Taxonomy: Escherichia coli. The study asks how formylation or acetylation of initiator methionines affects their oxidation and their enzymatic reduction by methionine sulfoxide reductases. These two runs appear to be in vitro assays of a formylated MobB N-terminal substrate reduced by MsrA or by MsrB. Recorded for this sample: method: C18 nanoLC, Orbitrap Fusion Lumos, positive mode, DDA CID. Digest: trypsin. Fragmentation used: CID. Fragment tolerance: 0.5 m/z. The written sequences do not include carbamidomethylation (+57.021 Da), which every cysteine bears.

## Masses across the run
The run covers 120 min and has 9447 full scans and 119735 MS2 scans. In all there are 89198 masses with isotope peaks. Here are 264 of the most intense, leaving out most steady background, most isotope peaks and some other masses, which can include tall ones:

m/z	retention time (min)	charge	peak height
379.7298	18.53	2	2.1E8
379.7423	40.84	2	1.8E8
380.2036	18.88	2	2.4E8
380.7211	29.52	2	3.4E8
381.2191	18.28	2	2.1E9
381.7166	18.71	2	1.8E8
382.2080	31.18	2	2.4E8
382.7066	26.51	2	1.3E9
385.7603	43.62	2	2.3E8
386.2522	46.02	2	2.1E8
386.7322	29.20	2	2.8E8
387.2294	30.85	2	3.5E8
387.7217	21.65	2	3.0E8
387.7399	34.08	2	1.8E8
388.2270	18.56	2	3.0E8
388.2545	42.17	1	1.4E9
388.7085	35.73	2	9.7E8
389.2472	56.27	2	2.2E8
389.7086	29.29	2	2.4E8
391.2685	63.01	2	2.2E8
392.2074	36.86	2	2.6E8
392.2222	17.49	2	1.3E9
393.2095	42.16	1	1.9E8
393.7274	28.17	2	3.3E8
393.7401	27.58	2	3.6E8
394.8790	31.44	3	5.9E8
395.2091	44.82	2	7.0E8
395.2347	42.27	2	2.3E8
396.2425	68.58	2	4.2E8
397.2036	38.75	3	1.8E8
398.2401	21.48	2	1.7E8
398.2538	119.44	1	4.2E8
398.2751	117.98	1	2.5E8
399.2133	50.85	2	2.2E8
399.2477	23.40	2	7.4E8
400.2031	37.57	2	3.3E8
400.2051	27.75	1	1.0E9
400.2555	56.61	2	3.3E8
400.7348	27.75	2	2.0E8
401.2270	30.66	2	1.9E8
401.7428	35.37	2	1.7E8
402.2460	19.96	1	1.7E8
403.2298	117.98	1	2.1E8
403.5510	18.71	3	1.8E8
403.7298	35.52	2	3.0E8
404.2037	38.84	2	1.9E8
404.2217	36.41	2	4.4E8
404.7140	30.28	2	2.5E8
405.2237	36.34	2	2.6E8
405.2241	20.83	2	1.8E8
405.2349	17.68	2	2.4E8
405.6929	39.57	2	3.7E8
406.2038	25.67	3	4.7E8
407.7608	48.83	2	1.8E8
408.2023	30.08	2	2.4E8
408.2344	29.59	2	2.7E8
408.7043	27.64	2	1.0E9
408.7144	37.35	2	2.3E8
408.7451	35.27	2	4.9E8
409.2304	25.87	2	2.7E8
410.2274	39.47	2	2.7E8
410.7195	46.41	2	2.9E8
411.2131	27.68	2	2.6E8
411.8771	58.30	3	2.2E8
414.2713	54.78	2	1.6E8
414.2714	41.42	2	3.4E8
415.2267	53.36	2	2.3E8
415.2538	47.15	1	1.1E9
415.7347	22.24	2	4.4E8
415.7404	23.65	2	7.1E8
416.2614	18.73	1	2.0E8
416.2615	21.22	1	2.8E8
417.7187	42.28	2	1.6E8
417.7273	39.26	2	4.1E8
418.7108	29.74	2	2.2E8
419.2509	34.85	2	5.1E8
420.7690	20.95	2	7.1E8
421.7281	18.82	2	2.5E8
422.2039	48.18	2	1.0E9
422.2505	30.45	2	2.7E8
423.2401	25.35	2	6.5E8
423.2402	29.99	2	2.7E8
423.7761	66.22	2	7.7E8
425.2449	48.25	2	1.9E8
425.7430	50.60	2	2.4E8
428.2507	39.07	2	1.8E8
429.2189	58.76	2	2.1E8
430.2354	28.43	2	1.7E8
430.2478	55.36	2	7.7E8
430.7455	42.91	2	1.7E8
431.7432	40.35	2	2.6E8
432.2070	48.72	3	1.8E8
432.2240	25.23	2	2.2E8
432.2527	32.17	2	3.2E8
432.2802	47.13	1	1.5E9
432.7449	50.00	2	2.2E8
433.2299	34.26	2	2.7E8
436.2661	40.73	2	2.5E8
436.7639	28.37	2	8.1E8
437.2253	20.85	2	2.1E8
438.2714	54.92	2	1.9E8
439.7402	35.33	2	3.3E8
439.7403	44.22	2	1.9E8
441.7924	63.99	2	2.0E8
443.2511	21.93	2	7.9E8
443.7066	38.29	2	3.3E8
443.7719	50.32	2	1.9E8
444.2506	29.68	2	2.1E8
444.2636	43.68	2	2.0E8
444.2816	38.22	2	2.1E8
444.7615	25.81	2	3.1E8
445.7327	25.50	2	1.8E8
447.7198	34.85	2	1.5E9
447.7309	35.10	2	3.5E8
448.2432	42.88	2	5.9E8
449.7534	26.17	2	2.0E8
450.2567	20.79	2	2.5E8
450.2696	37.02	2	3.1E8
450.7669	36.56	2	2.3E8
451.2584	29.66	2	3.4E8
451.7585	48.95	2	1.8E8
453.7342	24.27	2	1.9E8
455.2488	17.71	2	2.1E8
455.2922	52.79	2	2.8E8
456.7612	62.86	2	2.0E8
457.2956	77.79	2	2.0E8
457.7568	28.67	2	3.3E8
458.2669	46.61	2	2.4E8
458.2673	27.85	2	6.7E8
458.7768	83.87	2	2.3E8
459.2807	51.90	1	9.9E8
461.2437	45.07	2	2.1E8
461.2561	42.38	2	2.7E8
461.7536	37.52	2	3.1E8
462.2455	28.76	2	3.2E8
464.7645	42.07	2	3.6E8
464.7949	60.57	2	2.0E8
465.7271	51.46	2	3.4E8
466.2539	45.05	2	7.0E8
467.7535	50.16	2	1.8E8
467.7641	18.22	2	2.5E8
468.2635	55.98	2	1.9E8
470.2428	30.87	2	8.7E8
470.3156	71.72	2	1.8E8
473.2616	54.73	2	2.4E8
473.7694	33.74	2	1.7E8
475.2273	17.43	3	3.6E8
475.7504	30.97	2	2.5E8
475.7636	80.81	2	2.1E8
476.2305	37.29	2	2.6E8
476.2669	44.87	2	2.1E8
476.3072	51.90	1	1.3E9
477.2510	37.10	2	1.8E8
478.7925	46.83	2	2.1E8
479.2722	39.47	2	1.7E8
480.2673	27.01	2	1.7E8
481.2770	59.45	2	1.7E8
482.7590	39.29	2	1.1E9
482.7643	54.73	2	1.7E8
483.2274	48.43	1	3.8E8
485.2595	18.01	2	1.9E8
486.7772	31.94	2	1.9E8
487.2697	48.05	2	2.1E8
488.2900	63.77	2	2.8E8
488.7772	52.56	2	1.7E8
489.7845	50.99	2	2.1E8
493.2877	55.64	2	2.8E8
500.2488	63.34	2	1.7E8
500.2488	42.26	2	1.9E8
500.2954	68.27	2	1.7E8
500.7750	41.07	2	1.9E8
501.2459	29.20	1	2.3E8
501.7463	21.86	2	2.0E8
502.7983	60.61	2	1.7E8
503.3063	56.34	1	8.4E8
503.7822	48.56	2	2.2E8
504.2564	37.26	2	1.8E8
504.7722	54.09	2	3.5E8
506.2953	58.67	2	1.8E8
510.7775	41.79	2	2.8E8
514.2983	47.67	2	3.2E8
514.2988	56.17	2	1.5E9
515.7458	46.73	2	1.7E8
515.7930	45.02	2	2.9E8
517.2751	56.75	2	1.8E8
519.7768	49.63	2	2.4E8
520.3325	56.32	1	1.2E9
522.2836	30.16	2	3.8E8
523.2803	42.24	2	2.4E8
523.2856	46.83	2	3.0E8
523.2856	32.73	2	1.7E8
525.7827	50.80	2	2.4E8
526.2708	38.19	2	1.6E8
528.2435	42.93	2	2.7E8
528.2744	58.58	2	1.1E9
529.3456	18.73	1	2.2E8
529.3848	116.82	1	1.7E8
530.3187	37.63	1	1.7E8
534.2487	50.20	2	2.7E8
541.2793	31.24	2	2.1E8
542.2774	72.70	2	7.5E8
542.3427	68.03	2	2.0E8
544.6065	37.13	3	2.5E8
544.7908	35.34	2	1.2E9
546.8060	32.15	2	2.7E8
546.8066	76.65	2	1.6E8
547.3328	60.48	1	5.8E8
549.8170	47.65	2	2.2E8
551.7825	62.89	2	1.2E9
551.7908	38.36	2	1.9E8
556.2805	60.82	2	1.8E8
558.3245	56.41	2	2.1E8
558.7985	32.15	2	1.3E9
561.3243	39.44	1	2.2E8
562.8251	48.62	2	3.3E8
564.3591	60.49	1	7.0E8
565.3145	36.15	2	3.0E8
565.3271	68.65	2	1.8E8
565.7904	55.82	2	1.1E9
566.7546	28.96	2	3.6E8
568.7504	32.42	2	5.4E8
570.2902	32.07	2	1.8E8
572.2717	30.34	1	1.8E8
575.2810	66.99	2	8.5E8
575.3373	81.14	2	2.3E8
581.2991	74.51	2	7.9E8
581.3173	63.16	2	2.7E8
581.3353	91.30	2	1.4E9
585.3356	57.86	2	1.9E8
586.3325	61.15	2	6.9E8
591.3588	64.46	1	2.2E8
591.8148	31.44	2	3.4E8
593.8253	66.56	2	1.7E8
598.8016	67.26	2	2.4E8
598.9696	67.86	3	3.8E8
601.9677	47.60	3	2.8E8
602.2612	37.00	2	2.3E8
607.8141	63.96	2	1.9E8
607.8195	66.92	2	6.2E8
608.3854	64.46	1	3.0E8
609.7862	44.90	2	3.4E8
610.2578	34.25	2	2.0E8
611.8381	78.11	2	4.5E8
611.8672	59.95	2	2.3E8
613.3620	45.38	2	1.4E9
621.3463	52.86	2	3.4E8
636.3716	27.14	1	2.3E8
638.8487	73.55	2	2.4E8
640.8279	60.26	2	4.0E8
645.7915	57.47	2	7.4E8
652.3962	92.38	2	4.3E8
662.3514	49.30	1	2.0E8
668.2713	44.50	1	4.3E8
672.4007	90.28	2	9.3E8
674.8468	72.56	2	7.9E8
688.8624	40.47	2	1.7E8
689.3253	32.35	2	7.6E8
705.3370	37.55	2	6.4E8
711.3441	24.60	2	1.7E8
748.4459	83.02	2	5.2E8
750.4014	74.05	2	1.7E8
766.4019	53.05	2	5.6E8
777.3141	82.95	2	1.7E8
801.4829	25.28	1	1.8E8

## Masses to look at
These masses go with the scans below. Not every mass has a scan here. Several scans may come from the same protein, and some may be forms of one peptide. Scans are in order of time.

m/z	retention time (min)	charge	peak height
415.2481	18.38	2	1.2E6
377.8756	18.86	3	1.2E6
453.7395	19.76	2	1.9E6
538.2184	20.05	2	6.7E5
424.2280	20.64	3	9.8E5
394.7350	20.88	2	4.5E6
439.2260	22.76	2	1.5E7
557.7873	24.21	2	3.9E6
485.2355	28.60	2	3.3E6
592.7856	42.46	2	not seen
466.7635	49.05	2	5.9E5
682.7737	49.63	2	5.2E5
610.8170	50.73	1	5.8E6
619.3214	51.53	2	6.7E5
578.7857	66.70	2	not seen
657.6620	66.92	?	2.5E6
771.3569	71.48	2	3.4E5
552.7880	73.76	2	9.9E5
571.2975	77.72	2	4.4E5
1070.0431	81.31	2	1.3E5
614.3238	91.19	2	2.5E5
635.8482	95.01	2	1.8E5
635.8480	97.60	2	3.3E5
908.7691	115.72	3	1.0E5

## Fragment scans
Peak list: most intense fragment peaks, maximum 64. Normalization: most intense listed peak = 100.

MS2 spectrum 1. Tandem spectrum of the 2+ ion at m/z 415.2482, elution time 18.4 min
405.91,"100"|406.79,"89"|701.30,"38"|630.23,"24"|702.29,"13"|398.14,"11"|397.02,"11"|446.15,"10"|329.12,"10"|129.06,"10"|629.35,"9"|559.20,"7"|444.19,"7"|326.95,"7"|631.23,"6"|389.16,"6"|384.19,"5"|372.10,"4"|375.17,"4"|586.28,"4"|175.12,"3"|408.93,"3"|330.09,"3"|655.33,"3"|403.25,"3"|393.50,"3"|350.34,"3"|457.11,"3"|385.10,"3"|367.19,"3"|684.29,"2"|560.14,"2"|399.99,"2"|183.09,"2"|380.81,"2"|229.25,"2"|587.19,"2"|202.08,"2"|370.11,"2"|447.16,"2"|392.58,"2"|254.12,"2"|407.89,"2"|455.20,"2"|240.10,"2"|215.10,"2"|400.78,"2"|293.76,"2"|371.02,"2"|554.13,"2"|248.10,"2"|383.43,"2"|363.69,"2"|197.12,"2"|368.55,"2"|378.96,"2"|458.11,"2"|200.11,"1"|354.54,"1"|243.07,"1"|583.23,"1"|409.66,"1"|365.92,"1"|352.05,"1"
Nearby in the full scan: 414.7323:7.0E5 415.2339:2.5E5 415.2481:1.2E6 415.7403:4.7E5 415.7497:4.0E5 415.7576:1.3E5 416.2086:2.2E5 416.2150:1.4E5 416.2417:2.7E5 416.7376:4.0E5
Labelled peaks: 175.12 y1, 183.09 b2-NH3, 367.19 b4-NH3, 375.17 y3, 384.19 b4, 405.91 precursor-H2O 2+, 446.15 y4, 447.16 y4 iso1, 559.20 y5, 560.14 y5 iso1, 630.23 y6, 631.23 y6 iso1, 655.33 b7, 684.29 y7-NH3, 701.30 y7, 702.29 y7 iso1
Plausible peptides: {"KAALAAER": "very strong"}
Source protein: PhoH-like protein (ybeZ, P0A9K5)

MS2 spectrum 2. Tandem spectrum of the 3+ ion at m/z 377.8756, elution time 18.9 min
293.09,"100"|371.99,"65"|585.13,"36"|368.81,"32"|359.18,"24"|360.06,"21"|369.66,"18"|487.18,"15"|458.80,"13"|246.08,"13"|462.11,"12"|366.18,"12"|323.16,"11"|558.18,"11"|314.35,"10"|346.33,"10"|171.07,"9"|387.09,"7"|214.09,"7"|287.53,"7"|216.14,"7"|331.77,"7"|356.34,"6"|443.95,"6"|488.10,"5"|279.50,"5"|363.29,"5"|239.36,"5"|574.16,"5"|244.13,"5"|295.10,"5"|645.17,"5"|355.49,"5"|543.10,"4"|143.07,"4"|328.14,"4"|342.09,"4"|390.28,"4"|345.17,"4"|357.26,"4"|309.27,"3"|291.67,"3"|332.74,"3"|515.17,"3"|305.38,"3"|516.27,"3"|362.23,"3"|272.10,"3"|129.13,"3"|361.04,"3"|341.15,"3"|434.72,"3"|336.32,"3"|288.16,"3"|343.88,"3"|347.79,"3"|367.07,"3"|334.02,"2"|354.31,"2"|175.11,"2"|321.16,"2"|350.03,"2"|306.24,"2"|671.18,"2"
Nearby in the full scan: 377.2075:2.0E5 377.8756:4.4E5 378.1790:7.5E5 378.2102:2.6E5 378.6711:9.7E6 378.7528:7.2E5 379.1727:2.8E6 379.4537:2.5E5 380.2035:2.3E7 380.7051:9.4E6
Labelled peaks: 175.11 y1, 216.14 b2, 246.08 y2, 314.35 b6-H2O 2+, 323.16 b6 2+, 359.18 y3, 371.99 precursor-H2O 3+, 458.80 y8 2+, 487.18 y4, 488.10 y4 iso1, 558.18 y5, 574.16 b5, 645.17 b6
Plausible peptides: {"SKTEQAQLAR": "very strong"}
Source protein: Soluble lytic murein transglycosylase (slt, P0AGC4)

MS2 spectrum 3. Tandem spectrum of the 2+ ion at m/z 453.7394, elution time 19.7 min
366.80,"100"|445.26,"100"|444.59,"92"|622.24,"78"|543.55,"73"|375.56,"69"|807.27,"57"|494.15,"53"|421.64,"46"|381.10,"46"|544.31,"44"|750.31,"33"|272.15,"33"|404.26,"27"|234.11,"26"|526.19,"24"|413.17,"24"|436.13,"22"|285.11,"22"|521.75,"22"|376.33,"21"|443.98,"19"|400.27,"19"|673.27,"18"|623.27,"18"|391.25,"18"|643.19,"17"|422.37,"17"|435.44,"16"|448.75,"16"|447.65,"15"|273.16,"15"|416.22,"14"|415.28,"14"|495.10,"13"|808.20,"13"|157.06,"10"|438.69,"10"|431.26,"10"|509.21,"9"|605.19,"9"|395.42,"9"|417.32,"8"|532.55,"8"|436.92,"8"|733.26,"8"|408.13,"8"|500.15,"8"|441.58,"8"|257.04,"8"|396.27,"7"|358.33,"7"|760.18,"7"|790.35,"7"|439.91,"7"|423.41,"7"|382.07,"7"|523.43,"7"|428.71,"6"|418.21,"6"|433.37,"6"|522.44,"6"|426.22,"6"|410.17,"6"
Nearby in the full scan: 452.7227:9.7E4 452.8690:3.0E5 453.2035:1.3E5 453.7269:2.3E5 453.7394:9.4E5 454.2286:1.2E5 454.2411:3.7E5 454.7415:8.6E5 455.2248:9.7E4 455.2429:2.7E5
Labelled peaks: 157.06 b2, 234.11 y2, 257.04 a3, 285.11 b3, 375.56 y6 2+, 381.10 y3, 382.07 y3 iso1, 404.26 y7 2+, 413.17 b4, 444.59 precursor-H2O 2+, 494.15 y4, 495.10 y4 iso1, 509.21 b5-NH3, 526.19 b5, 605.19 y5-NH3, 622.24 y5, 623.27 y5 iso1, 673.27 b6, 733.26 y6-NH3, 750.31 y6, 760.18 b7, 790.35 y7-NH3, 807.27 y7, 808.20 y7 iso1
Plausible peptides: {"VGQQLM(ox)SK": "very strong"}
Source protein: Protein ElaA (elaA, P0AEH3)

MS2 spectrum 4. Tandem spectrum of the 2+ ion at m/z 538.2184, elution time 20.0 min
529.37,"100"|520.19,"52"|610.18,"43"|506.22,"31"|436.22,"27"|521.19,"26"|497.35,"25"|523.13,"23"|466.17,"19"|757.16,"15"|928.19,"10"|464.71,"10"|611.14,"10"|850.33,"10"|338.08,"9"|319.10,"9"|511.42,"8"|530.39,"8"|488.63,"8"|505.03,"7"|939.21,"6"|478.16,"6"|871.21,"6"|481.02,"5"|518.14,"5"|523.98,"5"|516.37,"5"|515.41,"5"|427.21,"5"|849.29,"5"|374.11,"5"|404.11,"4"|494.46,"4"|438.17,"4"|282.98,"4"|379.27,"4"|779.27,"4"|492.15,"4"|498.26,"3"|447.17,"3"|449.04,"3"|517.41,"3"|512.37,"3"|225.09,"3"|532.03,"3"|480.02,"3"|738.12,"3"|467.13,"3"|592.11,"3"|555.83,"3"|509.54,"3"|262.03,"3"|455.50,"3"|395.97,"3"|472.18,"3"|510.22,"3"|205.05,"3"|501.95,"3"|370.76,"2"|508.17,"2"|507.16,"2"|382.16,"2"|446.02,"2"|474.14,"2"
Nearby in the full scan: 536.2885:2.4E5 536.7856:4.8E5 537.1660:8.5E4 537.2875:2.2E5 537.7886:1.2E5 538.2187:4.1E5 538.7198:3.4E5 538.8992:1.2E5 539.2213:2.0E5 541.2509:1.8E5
Labelled peaks: 205.05 b2, 319.10 b3, 338.08 y2, 436.22 y7 2+, 464.71 y8 2+, 466.17 y3, 467.13 y3 iso1, 523.13 y4, 523.98 y4 iso1, 529.37 precursor-H2O 2+, 610.18 y5, 611.14 y5 iso1, 738.12 b7, 757.16 y6, 871.21 y7, 928.19 y8
Plausible peptides: {"FGNM(ox)SGQM(diox)R": "strong"}
Source protein: NAD(P)H dehydrogenase (quinone) (wrbA, P0A8G6) (or a close relative)

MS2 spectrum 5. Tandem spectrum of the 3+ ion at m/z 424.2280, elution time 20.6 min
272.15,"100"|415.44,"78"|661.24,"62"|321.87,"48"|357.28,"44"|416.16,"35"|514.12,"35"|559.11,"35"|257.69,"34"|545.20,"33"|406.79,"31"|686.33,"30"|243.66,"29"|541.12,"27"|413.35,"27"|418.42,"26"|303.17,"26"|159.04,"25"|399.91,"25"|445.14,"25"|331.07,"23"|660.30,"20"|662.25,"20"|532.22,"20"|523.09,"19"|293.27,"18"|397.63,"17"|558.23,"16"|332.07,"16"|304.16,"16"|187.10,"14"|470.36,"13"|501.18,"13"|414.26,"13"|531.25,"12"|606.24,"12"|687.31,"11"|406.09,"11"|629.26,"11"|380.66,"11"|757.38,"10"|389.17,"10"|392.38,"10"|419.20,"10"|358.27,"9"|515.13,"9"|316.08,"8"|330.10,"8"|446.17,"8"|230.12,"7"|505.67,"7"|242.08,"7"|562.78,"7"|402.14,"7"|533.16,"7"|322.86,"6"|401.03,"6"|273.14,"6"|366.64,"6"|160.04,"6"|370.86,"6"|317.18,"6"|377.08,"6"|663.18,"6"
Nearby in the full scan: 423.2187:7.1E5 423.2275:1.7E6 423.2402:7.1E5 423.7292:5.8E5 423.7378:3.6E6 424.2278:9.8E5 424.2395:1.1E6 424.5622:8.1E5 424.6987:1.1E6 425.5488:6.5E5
Labelled peaks: 257.69 b4 2+, 293.27 b5 2+, 321.87 b6 2+, 357.28 b7 2+, 418.42 precursor-H2O 3+, 445.14 y5, 446.17 y5 iso1, 470.36 b9 2+, 505.67 b10 2+, 514.12 b4, 515.13 b4 iso1, 558.23 y6, 562.78 b12 2+, 629.26 y7, 686.33 y8, 687.31 y8 iso1, 757.38 y9
Plausible peptides: {"RM(ox)GH(ox)AGAIIAGGK": "moderate"}
Source protein: Succinate--CoA ligase [ADP-forming] subunit alpha (sucD, P0AGF1), if the peptide is right

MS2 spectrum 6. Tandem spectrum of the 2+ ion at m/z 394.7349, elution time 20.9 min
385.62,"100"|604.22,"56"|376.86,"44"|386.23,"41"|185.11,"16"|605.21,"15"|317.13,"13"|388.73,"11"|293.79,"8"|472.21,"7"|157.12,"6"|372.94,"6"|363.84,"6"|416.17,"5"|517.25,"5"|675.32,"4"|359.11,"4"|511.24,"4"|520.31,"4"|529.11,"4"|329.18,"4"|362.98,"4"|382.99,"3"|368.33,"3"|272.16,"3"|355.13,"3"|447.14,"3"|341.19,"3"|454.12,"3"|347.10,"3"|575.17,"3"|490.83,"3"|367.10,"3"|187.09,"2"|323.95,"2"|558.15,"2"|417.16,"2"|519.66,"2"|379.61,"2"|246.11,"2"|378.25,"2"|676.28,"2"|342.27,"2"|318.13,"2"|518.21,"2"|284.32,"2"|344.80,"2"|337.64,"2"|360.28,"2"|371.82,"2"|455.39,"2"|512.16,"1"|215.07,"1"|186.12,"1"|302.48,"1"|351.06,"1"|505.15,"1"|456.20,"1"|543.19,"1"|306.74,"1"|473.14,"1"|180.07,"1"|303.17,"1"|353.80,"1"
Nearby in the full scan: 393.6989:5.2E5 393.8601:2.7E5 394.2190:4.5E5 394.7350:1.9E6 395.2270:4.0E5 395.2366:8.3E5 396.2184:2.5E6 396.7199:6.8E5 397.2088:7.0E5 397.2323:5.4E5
Labelled peaks: 185.11 b2, 246.11 y2, 272.16 b3, 317.13 y3, 355.13 b4-H2O, 385.62 precursor-H2O 2+, 416.17 y4, 454.12 b5-H2O, 472.21 b5, 473.14 b5 iso1, 517.25 y5, 518.21 y5 iso1, 604.22 y6, 605.21 y6 iso1, 675.32 y7, 676.28 y7 iso1
Plausible peptides: {"IASTVAAR": "very strong"}
Source protein: Lipopolysaccharide glucosyltransferase WaaG (waaG, P25740)

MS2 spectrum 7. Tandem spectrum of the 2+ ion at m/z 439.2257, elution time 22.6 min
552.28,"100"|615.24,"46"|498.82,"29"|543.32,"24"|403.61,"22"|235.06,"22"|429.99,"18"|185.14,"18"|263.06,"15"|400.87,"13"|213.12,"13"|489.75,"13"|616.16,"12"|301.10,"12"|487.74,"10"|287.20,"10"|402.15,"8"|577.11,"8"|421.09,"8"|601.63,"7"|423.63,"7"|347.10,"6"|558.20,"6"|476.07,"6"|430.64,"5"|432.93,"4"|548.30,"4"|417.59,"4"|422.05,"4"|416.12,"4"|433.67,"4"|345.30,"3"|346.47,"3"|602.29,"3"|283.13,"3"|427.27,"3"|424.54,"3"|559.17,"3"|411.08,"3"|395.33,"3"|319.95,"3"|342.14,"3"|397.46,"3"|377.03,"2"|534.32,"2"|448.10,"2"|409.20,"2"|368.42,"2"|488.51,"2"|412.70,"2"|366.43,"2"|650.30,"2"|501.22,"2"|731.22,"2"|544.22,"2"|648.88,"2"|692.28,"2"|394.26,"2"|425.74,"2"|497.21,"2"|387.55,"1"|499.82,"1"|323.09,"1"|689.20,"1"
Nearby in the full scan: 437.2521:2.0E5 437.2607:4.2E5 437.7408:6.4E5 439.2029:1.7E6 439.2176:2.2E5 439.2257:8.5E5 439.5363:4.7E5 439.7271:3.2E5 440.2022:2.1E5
Labelled peaks: 235.06 a2, 263.06 b2, 283.13 y3-H2O, 301.10 y3, 319.95 b3, 377.03 b4, 402.15 y4, 429.99 precursor-H2O 2+, 448.10 a5, 476.07 b5, 558.20 y6, 577.11 b6, 615.24 y7, 616.16 y7 iso1
Plausible peptides: {"M(diox)VGGVTPGK": "strong"}
Source protein: Succinate--CoA ligase [ADP-forming] subunit alpha (sucD, P0AGF1)

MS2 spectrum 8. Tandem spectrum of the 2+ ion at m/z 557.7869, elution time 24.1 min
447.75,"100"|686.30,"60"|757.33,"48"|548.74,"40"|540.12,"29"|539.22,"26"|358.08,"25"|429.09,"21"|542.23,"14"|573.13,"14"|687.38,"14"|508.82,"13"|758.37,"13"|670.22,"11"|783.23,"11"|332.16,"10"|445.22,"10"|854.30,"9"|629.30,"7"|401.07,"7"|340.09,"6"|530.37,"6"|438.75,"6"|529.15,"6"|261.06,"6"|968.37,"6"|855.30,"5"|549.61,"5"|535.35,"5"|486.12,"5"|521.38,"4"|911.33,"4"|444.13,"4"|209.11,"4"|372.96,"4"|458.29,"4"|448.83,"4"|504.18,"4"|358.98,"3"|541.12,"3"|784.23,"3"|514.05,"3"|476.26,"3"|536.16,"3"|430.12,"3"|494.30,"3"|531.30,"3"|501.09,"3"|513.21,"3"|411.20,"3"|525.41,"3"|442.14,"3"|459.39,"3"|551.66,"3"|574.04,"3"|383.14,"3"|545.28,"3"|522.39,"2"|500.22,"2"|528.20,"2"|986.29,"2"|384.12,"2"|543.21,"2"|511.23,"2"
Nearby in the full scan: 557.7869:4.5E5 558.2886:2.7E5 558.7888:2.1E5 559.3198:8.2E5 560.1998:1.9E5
Labelled peaks: 261.06 y3, 332.16 y4, 340.09 b3-H2O, 358.08 b3, 358.98 b3 iso1, 401.07 a4, 429.09 b4, 430.12 b4 iso1, 445.22 y5, 447.75 y10 2+, 486.12 b5, 529.15 a6, 539.22 b6-H2O, 548.74 precursor-H2O 2+, 629.30 y7, 670.22 b7, 686.30 y8, 687.38 y8 iso1, 757.33 y9, 758.37 y9 iso1, 783.23 b8, 784.23 b8 iso1, 854.30 b9, 855.30 b9 iso1, 911.33 b10, 968.37 b11
Plausible peptides: {"M(diox)GHAGAIIAGGK": "strong"}
Source protein: Succinate--CoA ligase [ADP-forming] subunit alpha (sucD, P0AGF1)

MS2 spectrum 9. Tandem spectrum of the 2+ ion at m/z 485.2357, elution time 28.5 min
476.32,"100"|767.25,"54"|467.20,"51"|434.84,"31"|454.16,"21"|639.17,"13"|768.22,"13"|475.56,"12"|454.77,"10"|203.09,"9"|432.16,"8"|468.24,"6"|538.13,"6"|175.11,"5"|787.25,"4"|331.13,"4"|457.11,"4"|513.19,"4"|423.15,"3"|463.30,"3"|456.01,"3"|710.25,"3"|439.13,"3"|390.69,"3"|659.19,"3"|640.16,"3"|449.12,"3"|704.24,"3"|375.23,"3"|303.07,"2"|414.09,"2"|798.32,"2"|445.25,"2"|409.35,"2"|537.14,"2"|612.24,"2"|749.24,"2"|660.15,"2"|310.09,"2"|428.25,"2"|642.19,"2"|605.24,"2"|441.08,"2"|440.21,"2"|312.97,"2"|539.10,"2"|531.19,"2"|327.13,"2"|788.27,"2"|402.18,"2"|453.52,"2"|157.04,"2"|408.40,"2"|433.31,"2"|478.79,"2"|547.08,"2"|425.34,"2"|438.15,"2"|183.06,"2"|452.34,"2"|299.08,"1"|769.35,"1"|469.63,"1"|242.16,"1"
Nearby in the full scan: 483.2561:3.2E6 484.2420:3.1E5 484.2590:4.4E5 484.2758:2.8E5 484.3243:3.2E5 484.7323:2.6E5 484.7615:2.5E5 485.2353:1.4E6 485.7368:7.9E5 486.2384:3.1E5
Labelled peaks: 203.09 b2, 303.07 a4, 331.13 b4, 414.09 b5-H2O, 423.15 y3, 432.16 b5, 433.31 b5 iso1, 434.84 y8 2+, 476.32 precursor-H2O 2+, 538.13 y4, 539.10 y4 iso1, 639.17 y5, 640.16 y5 iso1, 710.25 y6, 749.24 y7-H2O, 767.25 y7, 768.22 y7 iso1
Plausible peptides: {"TTGATDFTR": "very strong"}
Source protein: Soluble lytic murein transglycosylase (slt, P0AGC4)

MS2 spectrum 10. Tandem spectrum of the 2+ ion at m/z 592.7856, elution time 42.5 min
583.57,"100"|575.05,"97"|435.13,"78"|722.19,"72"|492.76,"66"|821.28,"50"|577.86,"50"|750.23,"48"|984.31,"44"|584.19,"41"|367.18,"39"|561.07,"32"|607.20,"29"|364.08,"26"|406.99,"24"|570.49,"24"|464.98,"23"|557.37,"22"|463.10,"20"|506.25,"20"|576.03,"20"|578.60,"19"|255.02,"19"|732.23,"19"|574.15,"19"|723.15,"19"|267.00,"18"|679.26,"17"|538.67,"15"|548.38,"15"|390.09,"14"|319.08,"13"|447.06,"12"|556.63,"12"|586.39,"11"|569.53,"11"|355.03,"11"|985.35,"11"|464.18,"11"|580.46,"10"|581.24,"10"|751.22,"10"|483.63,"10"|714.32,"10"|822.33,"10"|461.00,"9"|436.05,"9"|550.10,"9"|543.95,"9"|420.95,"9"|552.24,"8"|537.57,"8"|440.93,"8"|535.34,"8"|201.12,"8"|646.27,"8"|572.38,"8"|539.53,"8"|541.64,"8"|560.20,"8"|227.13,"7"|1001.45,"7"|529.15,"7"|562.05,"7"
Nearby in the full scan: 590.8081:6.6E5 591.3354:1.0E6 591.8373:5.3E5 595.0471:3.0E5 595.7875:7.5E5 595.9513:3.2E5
Labelled peaks: 201.12 b2, 364.08 b3, 435.13 y3, 436.05 y3 iso1, 463.10 b4, 492.76 y8 2+, 506.25 y4, 560.20 b5-H2O, 583.57 precursor-H2O 2+, 607.20 y5, 679.26 b6, 722.19 y6, 723.15 y6 iso1, 732.23 b7-H2O, 750.23 b7, 751.22 b7 iso1, 821.28 y7, 822.33 y7 iso1, 984.31 y8, 985.35 y8 iso1
Plausible peptides: {"SLYVDTAP(ox)M(ox)R": "moderate"}
Source protein: PhoH-like protein (ybeZ, P0A9K5), if the peptide is right

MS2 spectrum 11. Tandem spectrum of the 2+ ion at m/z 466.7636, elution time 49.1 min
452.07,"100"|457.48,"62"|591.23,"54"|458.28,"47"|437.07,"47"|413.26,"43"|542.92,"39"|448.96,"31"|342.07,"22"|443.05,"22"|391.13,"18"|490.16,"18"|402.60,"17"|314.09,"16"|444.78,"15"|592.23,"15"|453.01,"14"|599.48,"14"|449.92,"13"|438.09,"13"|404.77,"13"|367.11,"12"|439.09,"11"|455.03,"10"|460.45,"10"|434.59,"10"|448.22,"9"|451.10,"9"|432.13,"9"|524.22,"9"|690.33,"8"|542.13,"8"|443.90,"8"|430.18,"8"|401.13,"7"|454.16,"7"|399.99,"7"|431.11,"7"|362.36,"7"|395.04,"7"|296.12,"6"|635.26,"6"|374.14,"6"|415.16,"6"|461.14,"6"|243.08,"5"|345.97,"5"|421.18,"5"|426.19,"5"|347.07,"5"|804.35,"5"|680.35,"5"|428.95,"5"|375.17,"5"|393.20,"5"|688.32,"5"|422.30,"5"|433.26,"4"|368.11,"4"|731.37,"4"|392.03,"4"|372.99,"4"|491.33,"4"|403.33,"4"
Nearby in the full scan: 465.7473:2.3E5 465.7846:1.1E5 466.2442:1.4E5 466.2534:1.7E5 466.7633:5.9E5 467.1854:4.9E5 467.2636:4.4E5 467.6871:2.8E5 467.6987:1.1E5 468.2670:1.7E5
Labelled peaks: 243.08 b3, 296.12 y5 2+, 314.09 a4, 342.07 b4, 374.14 y3-NH3, 391.13 y3, 392.03 y3 iso1, 402.60 y7 2+, 415.16 a5, 426.19 b5-NH3, 443.05 b5, 443.90 b5 iso1, 457.48 precursor-H2O 2+, 490.16 y4, 491.33 y4 iso1, 524.22 b6-H2O, 542.13 b6, 591.23 y5, 592.23 y5 iso1, 690.33 y6, 804.35 y7
Plausible peptides: {"GANVTVPFK": "very strong"}
Source protein: Shikimate dehydrogenase (NADP(+)) (aroE, P15770)

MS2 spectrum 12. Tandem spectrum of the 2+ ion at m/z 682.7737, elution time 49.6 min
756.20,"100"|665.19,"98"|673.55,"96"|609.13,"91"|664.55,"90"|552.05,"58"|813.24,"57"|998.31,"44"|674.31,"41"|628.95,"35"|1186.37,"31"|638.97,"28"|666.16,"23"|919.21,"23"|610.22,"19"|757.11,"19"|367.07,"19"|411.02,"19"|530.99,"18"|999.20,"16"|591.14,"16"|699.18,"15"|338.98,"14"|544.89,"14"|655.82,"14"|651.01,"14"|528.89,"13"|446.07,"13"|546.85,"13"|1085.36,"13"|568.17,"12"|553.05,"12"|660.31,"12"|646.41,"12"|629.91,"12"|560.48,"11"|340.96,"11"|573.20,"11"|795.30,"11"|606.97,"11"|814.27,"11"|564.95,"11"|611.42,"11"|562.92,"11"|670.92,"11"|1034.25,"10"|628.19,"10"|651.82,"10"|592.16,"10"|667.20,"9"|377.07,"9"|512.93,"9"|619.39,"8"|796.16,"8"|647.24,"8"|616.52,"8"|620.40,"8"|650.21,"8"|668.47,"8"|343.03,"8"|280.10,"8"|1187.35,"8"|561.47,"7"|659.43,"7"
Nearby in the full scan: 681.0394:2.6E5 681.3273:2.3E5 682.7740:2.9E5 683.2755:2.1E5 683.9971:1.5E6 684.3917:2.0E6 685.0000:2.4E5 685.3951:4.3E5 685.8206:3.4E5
Labelled peaks: 280.10 y2, 367.07 y3, 446.07 b4, 552.05 y5, 553.05 y5 iso1, 591.14 b5-H2O, 609.13 b5, 610.22 b5 iso1, 673.55 precursor-H2O 2+, 699.18 y6, 756.20 y7, 757.11 y7 iso1, 795.30 b7-H2O, 813.24 b7, 814.27 b7 iso1, 919.21 y8, 998.31 b9, 999.20 b9 iso1, 1034.25 y9, 1085.36 b10, 1186.37 b11, 1187.35 b11 iso1
Plausible peptides: {"QTTDYGFGQSTC": "very strong"}
Source protein: Succinate--CoA ligase [ADP-forming] subunit alpha (sucD, P0AGF1)

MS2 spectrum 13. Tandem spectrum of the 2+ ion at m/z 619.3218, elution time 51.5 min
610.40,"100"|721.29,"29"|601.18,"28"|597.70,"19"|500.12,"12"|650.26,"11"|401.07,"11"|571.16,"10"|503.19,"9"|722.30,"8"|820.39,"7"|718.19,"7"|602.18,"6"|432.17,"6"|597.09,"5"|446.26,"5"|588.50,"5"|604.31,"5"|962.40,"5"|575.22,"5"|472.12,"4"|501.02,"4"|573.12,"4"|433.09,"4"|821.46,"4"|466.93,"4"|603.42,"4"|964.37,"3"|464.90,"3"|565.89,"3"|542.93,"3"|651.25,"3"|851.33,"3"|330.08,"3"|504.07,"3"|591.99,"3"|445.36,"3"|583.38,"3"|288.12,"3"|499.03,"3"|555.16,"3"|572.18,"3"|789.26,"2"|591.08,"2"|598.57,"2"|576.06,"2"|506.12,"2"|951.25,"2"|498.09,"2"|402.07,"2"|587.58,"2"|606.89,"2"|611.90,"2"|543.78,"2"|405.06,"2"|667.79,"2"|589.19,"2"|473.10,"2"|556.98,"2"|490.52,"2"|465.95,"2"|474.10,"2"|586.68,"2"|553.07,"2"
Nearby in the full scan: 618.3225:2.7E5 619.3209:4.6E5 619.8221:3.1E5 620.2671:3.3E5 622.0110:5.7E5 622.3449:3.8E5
Labelled peaks: 330.08 b3-NH3, 401.07 b4-NH3, 402.07 b4-NH3 iso1, 432.17 y4, 500.12 b5-NH3, 501.02 b5-NH3 iso1, 503.19 y5, 504.07 y5 iso1, 571.16 b6-NH3, 572.18 b6-NH3 iso1, 610.40 precursor-H2O 2+, 650.26 y6, 651.25 y6 iso1, 718.19 b7-NH3, 721.29 y7, 722.30 y7 iso1, 789.26 b8-NH3, 820.39 y8, 821.46 y8 iso1, 962.40 y10, 964.37 a10
Plausible peptides: {"QM(ox)AAVAFASVAR": "very strong"}
Source protein: Soluble lytic murein transglycosylase (slt, P0AGC4)

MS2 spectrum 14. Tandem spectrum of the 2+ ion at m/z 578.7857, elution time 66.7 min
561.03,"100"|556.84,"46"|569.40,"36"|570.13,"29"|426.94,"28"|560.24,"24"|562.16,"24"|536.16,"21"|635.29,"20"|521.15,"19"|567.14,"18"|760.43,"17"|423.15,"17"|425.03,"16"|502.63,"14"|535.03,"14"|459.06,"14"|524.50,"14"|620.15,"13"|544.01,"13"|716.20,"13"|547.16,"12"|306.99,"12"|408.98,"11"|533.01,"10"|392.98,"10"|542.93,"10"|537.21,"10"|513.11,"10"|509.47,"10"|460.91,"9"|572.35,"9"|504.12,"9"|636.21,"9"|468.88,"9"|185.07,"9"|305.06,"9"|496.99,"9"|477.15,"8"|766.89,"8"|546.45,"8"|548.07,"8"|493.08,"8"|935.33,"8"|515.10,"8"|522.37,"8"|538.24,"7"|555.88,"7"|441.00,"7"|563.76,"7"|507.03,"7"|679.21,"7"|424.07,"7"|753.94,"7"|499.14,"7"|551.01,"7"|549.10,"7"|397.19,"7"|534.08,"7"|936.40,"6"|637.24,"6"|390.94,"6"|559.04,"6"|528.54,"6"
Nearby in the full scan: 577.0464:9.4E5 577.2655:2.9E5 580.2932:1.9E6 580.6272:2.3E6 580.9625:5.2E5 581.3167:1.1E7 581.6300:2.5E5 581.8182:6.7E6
Labelled peaks: 305.06 y2-NH3, 423.15 y3, 521.15 b5, 536.16 y4, 537.21 y4 iso1, 569.40 precursor-H2O 2+, 620.15 b6, 635.29 y5, 636.21 y5 iso1, 935.33 y8
Plausible peptides: {"GYGGWVLTM(ox)R picked at isotope +1": "weak"}
Source protein: Phosphatidylglycerophosphatase C (pgpC, P0AD42), if the peptide is right

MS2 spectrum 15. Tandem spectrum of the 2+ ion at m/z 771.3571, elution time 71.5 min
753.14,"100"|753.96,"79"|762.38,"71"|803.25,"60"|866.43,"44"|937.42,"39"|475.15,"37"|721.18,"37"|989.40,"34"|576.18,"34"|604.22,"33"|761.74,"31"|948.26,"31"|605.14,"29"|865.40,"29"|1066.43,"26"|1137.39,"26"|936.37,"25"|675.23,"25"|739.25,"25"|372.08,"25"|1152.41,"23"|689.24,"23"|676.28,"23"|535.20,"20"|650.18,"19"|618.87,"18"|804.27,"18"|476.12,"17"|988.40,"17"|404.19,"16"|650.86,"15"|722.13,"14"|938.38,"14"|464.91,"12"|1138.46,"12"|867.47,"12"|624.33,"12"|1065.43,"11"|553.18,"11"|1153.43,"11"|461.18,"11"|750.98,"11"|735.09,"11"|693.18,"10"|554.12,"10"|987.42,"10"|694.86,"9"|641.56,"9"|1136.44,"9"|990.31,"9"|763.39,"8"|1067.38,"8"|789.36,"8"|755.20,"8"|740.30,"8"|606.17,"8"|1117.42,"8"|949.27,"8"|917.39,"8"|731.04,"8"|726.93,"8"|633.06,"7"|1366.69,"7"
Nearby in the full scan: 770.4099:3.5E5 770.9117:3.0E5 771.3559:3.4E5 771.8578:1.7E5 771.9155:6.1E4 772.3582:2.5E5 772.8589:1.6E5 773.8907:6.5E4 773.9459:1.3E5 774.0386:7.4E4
Labelled peaks: 372.08 b3-H2O, 461.18 y4, 535.20 b4-H2O, 553.18 b4, 576.18 y5, 650.18 y10 2+, 689.24 y6, 721.18 b5-H2O, 722.13 b5-H2O iso1, 739.25 b5, 740.30 b5 iso1, 762.38 precursor-H2O 2+, 803.25 y7, 804.27 y7 iso1, 948.26 b7-H2O, 989.40 y8, 990.31 y8 iso1, 1152.41 y9, 1153.43 y9 iso1
Plausible peptides: {"ELM(ox)YWNLDNTAR": "very strong"}
Source protein: Soluble lytic murein transglycosylase (slt, P0AGC4)

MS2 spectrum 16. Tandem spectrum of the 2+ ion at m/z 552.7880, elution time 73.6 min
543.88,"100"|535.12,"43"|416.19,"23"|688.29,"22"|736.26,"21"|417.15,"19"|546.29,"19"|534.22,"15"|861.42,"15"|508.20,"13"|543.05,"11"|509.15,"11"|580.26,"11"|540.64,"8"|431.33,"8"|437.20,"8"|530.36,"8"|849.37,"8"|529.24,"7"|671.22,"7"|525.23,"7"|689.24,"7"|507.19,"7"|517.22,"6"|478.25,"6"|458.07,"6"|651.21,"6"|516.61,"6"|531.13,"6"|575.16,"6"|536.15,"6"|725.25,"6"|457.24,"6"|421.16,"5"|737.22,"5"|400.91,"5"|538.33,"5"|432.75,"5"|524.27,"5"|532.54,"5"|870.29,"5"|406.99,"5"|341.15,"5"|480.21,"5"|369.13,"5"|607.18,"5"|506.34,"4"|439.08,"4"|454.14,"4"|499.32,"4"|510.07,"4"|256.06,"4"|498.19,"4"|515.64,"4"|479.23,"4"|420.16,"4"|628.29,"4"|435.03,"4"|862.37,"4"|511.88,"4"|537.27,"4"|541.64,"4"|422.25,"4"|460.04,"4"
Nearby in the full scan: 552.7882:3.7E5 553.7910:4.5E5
Labelled peaks: 341.15 b3, 417.15 y3, 437.20 b4-NH3, 454.14 b4, 507.19 b5-H2O, 508.20 b5-NH3, 525.23 b5, 543.88 precursor-H2O 2+, 580.26 y4, 651.21 y5, 671.22 b6-NH3, 688.29 b6, 689.24 b6 iso1, 861.42 y7, 862.37 y7 iso1
Plausible peptides: {"QDPLAYLER": "very strong"}
Source protein: Soluble lytic murein transglycosylase (slt, P0AGC4)

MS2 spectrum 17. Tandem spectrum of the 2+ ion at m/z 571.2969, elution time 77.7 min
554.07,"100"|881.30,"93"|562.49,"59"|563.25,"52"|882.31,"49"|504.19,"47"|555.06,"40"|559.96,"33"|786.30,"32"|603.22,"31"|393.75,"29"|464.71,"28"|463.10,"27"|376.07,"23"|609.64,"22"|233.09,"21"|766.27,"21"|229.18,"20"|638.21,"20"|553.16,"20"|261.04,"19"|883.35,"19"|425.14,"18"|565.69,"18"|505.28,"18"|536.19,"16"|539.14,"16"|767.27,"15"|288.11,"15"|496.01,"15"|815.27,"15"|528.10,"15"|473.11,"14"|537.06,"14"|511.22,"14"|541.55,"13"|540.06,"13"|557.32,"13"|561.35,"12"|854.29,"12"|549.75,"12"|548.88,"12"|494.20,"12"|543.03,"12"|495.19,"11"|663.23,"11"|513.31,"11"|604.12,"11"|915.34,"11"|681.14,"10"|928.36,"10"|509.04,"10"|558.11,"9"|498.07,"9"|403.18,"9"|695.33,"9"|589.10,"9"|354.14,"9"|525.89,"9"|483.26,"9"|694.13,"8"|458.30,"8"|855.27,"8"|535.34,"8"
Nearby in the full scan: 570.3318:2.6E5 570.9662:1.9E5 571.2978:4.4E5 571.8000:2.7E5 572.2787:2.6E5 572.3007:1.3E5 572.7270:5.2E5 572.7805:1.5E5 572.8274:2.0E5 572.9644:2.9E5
Labelled peaks: 233.09 a2, 261.04 b2, 288.11 y2, 376.07 b3, 403.18 y3, 504.19 y4, 505.28 y4 iso1, 539.14 b4, 562.49 precursor-H2O 2+, 603.22 y5, 604.12 y5 iso1, 638.21 b5, 766.27 y6, 854.29 b7, 855.27 b7 iso1, 881.30 y7, 882.31 y7 iso1
Plausible peptides: {"FLDYVTDLR": "very strong"}
Source protein: ATP-dependent DNA helicase DinG (dinG, Q8X7X9)

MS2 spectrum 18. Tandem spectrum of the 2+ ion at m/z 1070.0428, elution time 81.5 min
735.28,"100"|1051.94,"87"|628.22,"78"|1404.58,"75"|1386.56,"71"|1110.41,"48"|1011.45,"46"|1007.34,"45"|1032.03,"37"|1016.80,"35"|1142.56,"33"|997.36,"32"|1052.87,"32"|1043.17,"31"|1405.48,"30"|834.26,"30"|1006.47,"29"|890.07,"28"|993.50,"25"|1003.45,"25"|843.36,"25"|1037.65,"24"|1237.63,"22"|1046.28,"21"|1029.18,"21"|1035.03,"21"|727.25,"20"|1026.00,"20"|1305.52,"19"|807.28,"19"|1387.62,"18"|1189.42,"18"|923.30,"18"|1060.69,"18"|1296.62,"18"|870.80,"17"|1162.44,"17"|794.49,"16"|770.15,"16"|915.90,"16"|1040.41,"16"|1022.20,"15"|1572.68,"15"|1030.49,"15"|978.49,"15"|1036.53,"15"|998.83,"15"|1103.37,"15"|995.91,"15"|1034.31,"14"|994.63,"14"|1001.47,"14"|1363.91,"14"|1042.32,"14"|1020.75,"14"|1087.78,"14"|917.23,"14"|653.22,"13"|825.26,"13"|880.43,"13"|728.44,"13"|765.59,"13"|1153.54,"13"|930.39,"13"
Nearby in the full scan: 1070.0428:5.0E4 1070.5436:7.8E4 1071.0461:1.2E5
Labelled peaks: 653.22 b8-H2O, 735.28 y6, 825.26 b10-H2O, 834.26 y7, 843.36 b10, 930.39 b11, 997.36 y8, 1011.45 b12-H2O, 1110.41 y9, 1142.56 b13, 1296.62 y11, 1305.52 b14, 1386.56 b15-H2O, 1387.62 b15-H2O iso1, 1404.58 b15, 1405.48 b15 iso1, 1572.68 b17
Plausible peptides: {"EAVAATGATASVIYVPAP(ox)FCK": "very weak", "EAVAATGATASVIYVP(ox)APFCK": "very weak"}
Source protein: Succinate--CoA ligase [ADP-forming] subunit alpha (sucD, P0AGF1), if the peptide is right

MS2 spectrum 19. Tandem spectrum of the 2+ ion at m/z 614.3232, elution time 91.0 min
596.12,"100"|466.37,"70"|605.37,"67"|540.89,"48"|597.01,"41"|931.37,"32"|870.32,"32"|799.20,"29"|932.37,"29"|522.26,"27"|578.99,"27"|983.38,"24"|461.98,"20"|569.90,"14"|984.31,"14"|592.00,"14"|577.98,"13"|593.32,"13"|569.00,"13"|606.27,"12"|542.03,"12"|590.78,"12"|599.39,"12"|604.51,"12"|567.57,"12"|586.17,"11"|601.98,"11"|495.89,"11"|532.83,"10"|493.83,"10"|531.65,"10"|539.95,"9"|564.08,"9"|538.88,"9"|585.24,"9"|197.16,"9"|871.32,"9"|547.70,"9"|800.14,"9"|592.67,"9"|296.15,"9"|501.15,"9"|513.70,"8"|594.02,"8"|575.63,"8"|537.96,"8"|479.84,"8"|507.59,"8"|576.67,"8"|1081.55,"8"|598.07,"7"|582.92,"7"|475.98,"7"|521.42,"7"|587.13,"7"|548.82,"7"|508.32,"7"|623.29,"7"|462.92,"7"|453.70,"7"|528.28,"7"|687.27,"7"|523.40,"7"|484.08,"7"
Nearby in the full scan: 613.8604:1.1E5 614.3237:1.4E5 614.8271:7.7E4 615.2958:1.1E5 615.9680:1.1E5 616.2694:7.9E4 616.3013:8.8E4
Labelled peaks: 522.26 y4, 523.40 y4 iso1, 540.89 y9 2+, 605.37 precursor-H2O 2+, 799.20 y6, 800.14 y6 iso1, 870.32 y7, 871.32 y7 iso1, 983.38 y8, 984.31 y8 iso1, 1081.55 b9
Plausible peptides: {"FPLAYNDLFK": "very strong"}
Source protein: Soluble lytic murein transglycosylase (slt, P0AGC4)

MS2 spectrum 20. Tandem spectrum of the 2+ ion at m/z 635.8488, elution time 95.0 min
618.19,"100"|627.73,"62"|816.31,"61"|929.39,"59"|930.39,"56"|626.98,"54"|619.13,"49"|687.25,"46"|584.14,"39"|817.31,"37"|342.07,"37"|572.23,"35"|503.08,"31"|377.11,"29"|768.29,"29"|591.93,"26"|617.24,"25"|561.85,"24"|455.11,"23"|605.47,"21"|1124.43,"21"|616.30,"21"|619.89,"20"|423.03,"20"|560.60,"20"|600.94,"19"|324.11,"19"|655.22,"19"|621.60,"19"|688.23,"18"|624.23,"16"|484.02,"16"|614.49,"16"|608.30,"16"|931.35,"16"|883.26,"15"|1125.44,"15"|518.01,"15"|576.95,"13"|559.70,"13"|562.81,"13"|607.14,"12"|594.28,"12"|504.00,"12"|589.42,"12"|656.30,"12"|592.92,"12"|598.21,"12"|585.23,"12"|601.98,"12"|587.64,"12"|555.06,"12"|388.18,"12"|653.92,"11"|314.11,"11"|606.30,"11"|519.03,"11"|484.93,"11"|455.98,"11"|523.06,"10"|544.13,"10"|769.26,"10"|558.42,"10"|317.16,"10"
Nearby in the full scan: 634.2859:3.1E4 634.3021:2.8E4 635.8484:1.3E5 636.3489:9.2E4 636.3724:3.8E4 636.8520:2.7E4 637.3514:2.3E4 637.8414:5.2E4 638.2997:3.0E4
Labelled peaks: 314.11 a3, 317.16 y3, 324.11 b3-H2O, 342.07 b3, 388.18 y4, 455.11 b4, 503.08 y5, 504.00 y5 iso1, 584.14 b5, 585.23 b5 iso1, 598.21 y6-H2O, 616.30 y6, 626.98 precursor-H2O 2+, 627.73 precursor-NH3 2+, 655.22 b6, 687.25 y7, 688.23 y7 iso1, 768.29 b7, 769.26 b7 iso1, 816.31 y8, 817.31 y8 iso1, 883.26 b8, 929.39 y9, 1124.43 b11, 1125.44 b11 iso1
Plausible peptides: {"(+26)-DSILEAIDAGIK": "strong"}
Source protein: Succinate--CoA ligase [ADP-forming] subunit alpha (sucD, P0AGF1)

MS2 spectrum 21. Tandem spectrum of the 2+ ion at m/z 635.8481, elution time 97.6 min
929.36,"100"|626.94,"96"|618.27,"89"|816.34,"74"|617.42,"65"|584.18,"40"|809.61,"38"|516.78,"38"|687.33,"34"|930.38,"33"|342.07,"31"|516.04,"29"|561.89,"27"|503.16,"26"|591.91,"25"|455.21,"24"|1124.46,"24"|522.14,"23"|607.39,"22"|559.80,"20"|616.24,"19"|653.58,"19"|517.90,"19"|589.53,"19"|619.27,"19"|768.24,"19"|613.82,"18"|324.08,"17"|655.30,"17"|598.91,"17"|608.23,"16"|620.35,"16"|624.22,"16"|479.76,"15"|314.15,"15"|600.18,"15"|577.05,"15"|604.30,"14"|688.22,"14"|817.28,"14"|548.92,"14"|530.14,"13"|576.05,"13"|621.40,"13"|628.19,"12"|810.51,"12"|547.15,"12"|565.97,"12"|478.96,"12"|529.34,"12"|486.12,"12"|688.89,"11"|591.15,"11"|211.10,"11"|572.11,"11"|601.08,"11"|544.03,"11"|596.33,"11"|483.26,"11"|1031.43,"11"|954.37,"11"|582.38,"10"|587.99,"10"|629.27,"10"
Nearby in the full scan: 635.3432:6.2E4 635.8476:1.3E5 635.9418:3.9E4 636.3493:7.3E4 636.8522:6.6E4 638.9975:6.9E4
The same precursor as scan 20, but 3 min later. Shared peaks include scan 20's b6, b7, b11, y5, y6, y7, y8 and y9.
Labelled peaks: 314.15 a3, 324.08 b3-H2O, 342.07 b3, 455.21 b4, 486.12 y5-NH3, 503.16 y5, 584.18 b5, 616.24 y6, 626.94 precursor-H2O 2+, 655.30 b6, 687.33 y7, 688.22 y7 iso1, 768.24 b7, 816.34 y8, 817.28 y8 iso1, 929.36 y9, 930.38 y9 iso1, 954.37 b9, 1124.46 b11
Plausible peptides: {"(+26)-DSILEAIDAGIK": "moderate"}
Source protein: Succinate--CoA ligase [ADP-forming] subunit alpha (sucD, P0AGF1), if the peptide is right

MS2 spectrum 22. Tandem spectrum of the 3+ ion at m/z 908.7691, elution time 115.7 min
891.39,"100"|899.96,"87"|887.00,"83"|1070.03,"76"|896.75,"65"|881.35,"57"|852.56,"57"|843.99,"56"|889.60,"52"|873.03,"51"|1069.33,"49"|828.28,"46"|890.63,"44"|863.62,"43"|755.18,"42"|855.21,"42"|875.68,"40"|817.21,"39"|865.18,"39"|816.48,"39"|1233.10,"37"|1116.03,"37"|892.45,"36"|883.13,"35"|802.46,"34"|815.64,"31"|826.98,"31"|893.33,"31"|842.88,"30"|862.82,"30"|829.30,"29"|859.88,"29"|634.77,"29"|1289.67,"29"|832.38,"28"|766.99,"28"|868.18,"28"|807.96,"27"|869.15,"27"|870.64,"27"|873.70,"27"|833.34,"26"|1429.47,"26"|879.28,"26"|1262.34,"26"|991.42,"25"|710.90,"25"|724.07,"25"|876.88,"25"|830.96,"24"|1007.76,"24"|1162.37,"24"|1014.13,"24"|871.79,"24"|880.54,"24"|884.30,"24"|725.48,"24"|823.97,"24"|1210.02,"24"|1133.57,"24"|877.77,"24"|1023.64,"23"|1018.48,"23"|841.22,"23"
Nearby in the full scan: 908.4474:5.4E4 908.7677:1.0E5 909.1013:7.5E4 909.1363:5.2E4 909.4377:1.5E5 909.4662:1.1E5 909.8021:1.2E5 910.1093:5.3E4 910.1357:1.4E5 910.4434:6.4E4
Labelled peaks: 1023.64 y9, 1070.03 y21 2+, 1116.03 b22 2+, 1233.10 b24 2+, 1289.67 b25 2+
Plausible peptides: {"DP(ox)QTEAIVM(ox)IGEIGGSAEEEAAAYIK": "very weak"}
Source protein: Succinate--CoA ligase [ADP-forming] subunit alpha (sucD, P0AGF1), if the peptide is right

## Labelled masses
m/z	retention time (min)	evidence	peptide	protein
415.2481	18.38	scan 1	KAALAAER	ybeZ
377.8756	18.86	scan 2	SKTEQAQLAR	slt
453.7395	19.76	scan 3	VGQQLM(ox)SK	elaA
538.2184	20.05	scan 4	FGNM(ox)SGQM(diox)R	wrbA (or a close relative)
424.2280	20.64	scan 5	RM(ox)GH(ox)AGAIIAGGK (uncertain)	sucD, if the peptide is right
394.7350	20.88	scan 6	IASTVAAR	waaG
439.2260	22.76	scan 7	M(diox)VGGVTPGK	sucD
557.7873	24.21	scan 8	M(diox)GHAGAIIAGGK	sucD
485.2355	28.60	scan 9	TTGATDFTR	slt
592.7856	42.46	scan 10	SLYVDTAP(ox)M(ox)R (uncertain)	ybeZ, if the peptide is right
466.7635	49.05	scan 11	GANVTVPFK	aroE
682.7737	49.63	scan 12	QTTDYGFGQSTC	sucD
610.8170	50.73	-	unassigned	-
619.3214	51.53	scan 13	QM(ox)AAVAFASVAR	slt
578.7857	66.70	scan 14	GYGGWVLTM(ox)R picked at isotope +1 (uncertain)	pgpC, if the peptide is right
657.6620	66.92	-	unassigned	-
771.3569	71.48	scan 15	ELM(ox)YWNLDNTAR	slt
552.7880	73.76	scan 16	QDPLAYLER	slt
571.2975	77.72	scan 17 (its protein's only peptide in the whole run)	FLDYVTDLR	dinG (rests on one peptide)
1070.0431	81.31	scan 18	EAVAATGATASVIYVPAP(ox)FCK (only a guess)	sucD, if the peptide is right
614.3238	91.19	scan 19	FPLAYNDLFK	slt
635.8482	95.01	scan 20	(+26)-DSILEAIDAGIK	sucD
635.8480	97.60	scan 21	(+26)-DSILEAIDAGIK (uncertain)	sucD, if the peptide is right
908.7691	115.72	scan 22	DP(ox)QTEAIVM(ox)IGEIGGSAEEEAAAYIK (only a guess)	sucD, if the peptide is right

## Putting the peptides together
- Scans 2, 9, 13, 15, 16 and 19: 6 peptides of Soluble lytic murein transglycosylase (slt, P0AGC4). These scans cover residues 179-187, 234-254, 417-428, 439-448 and 476-485 of its 645 residues.
- Scans 7, 8, 12 and 20: 4 peptides of Succinate--CoA ligase [ADP-forming] subunit alpha (sucD, P0AGF1). These scans cover residues 35-43, 80-91, 164-175 and 245-256 of its 289 residues. Scans 5, 18, 21 and 22 may belong here too.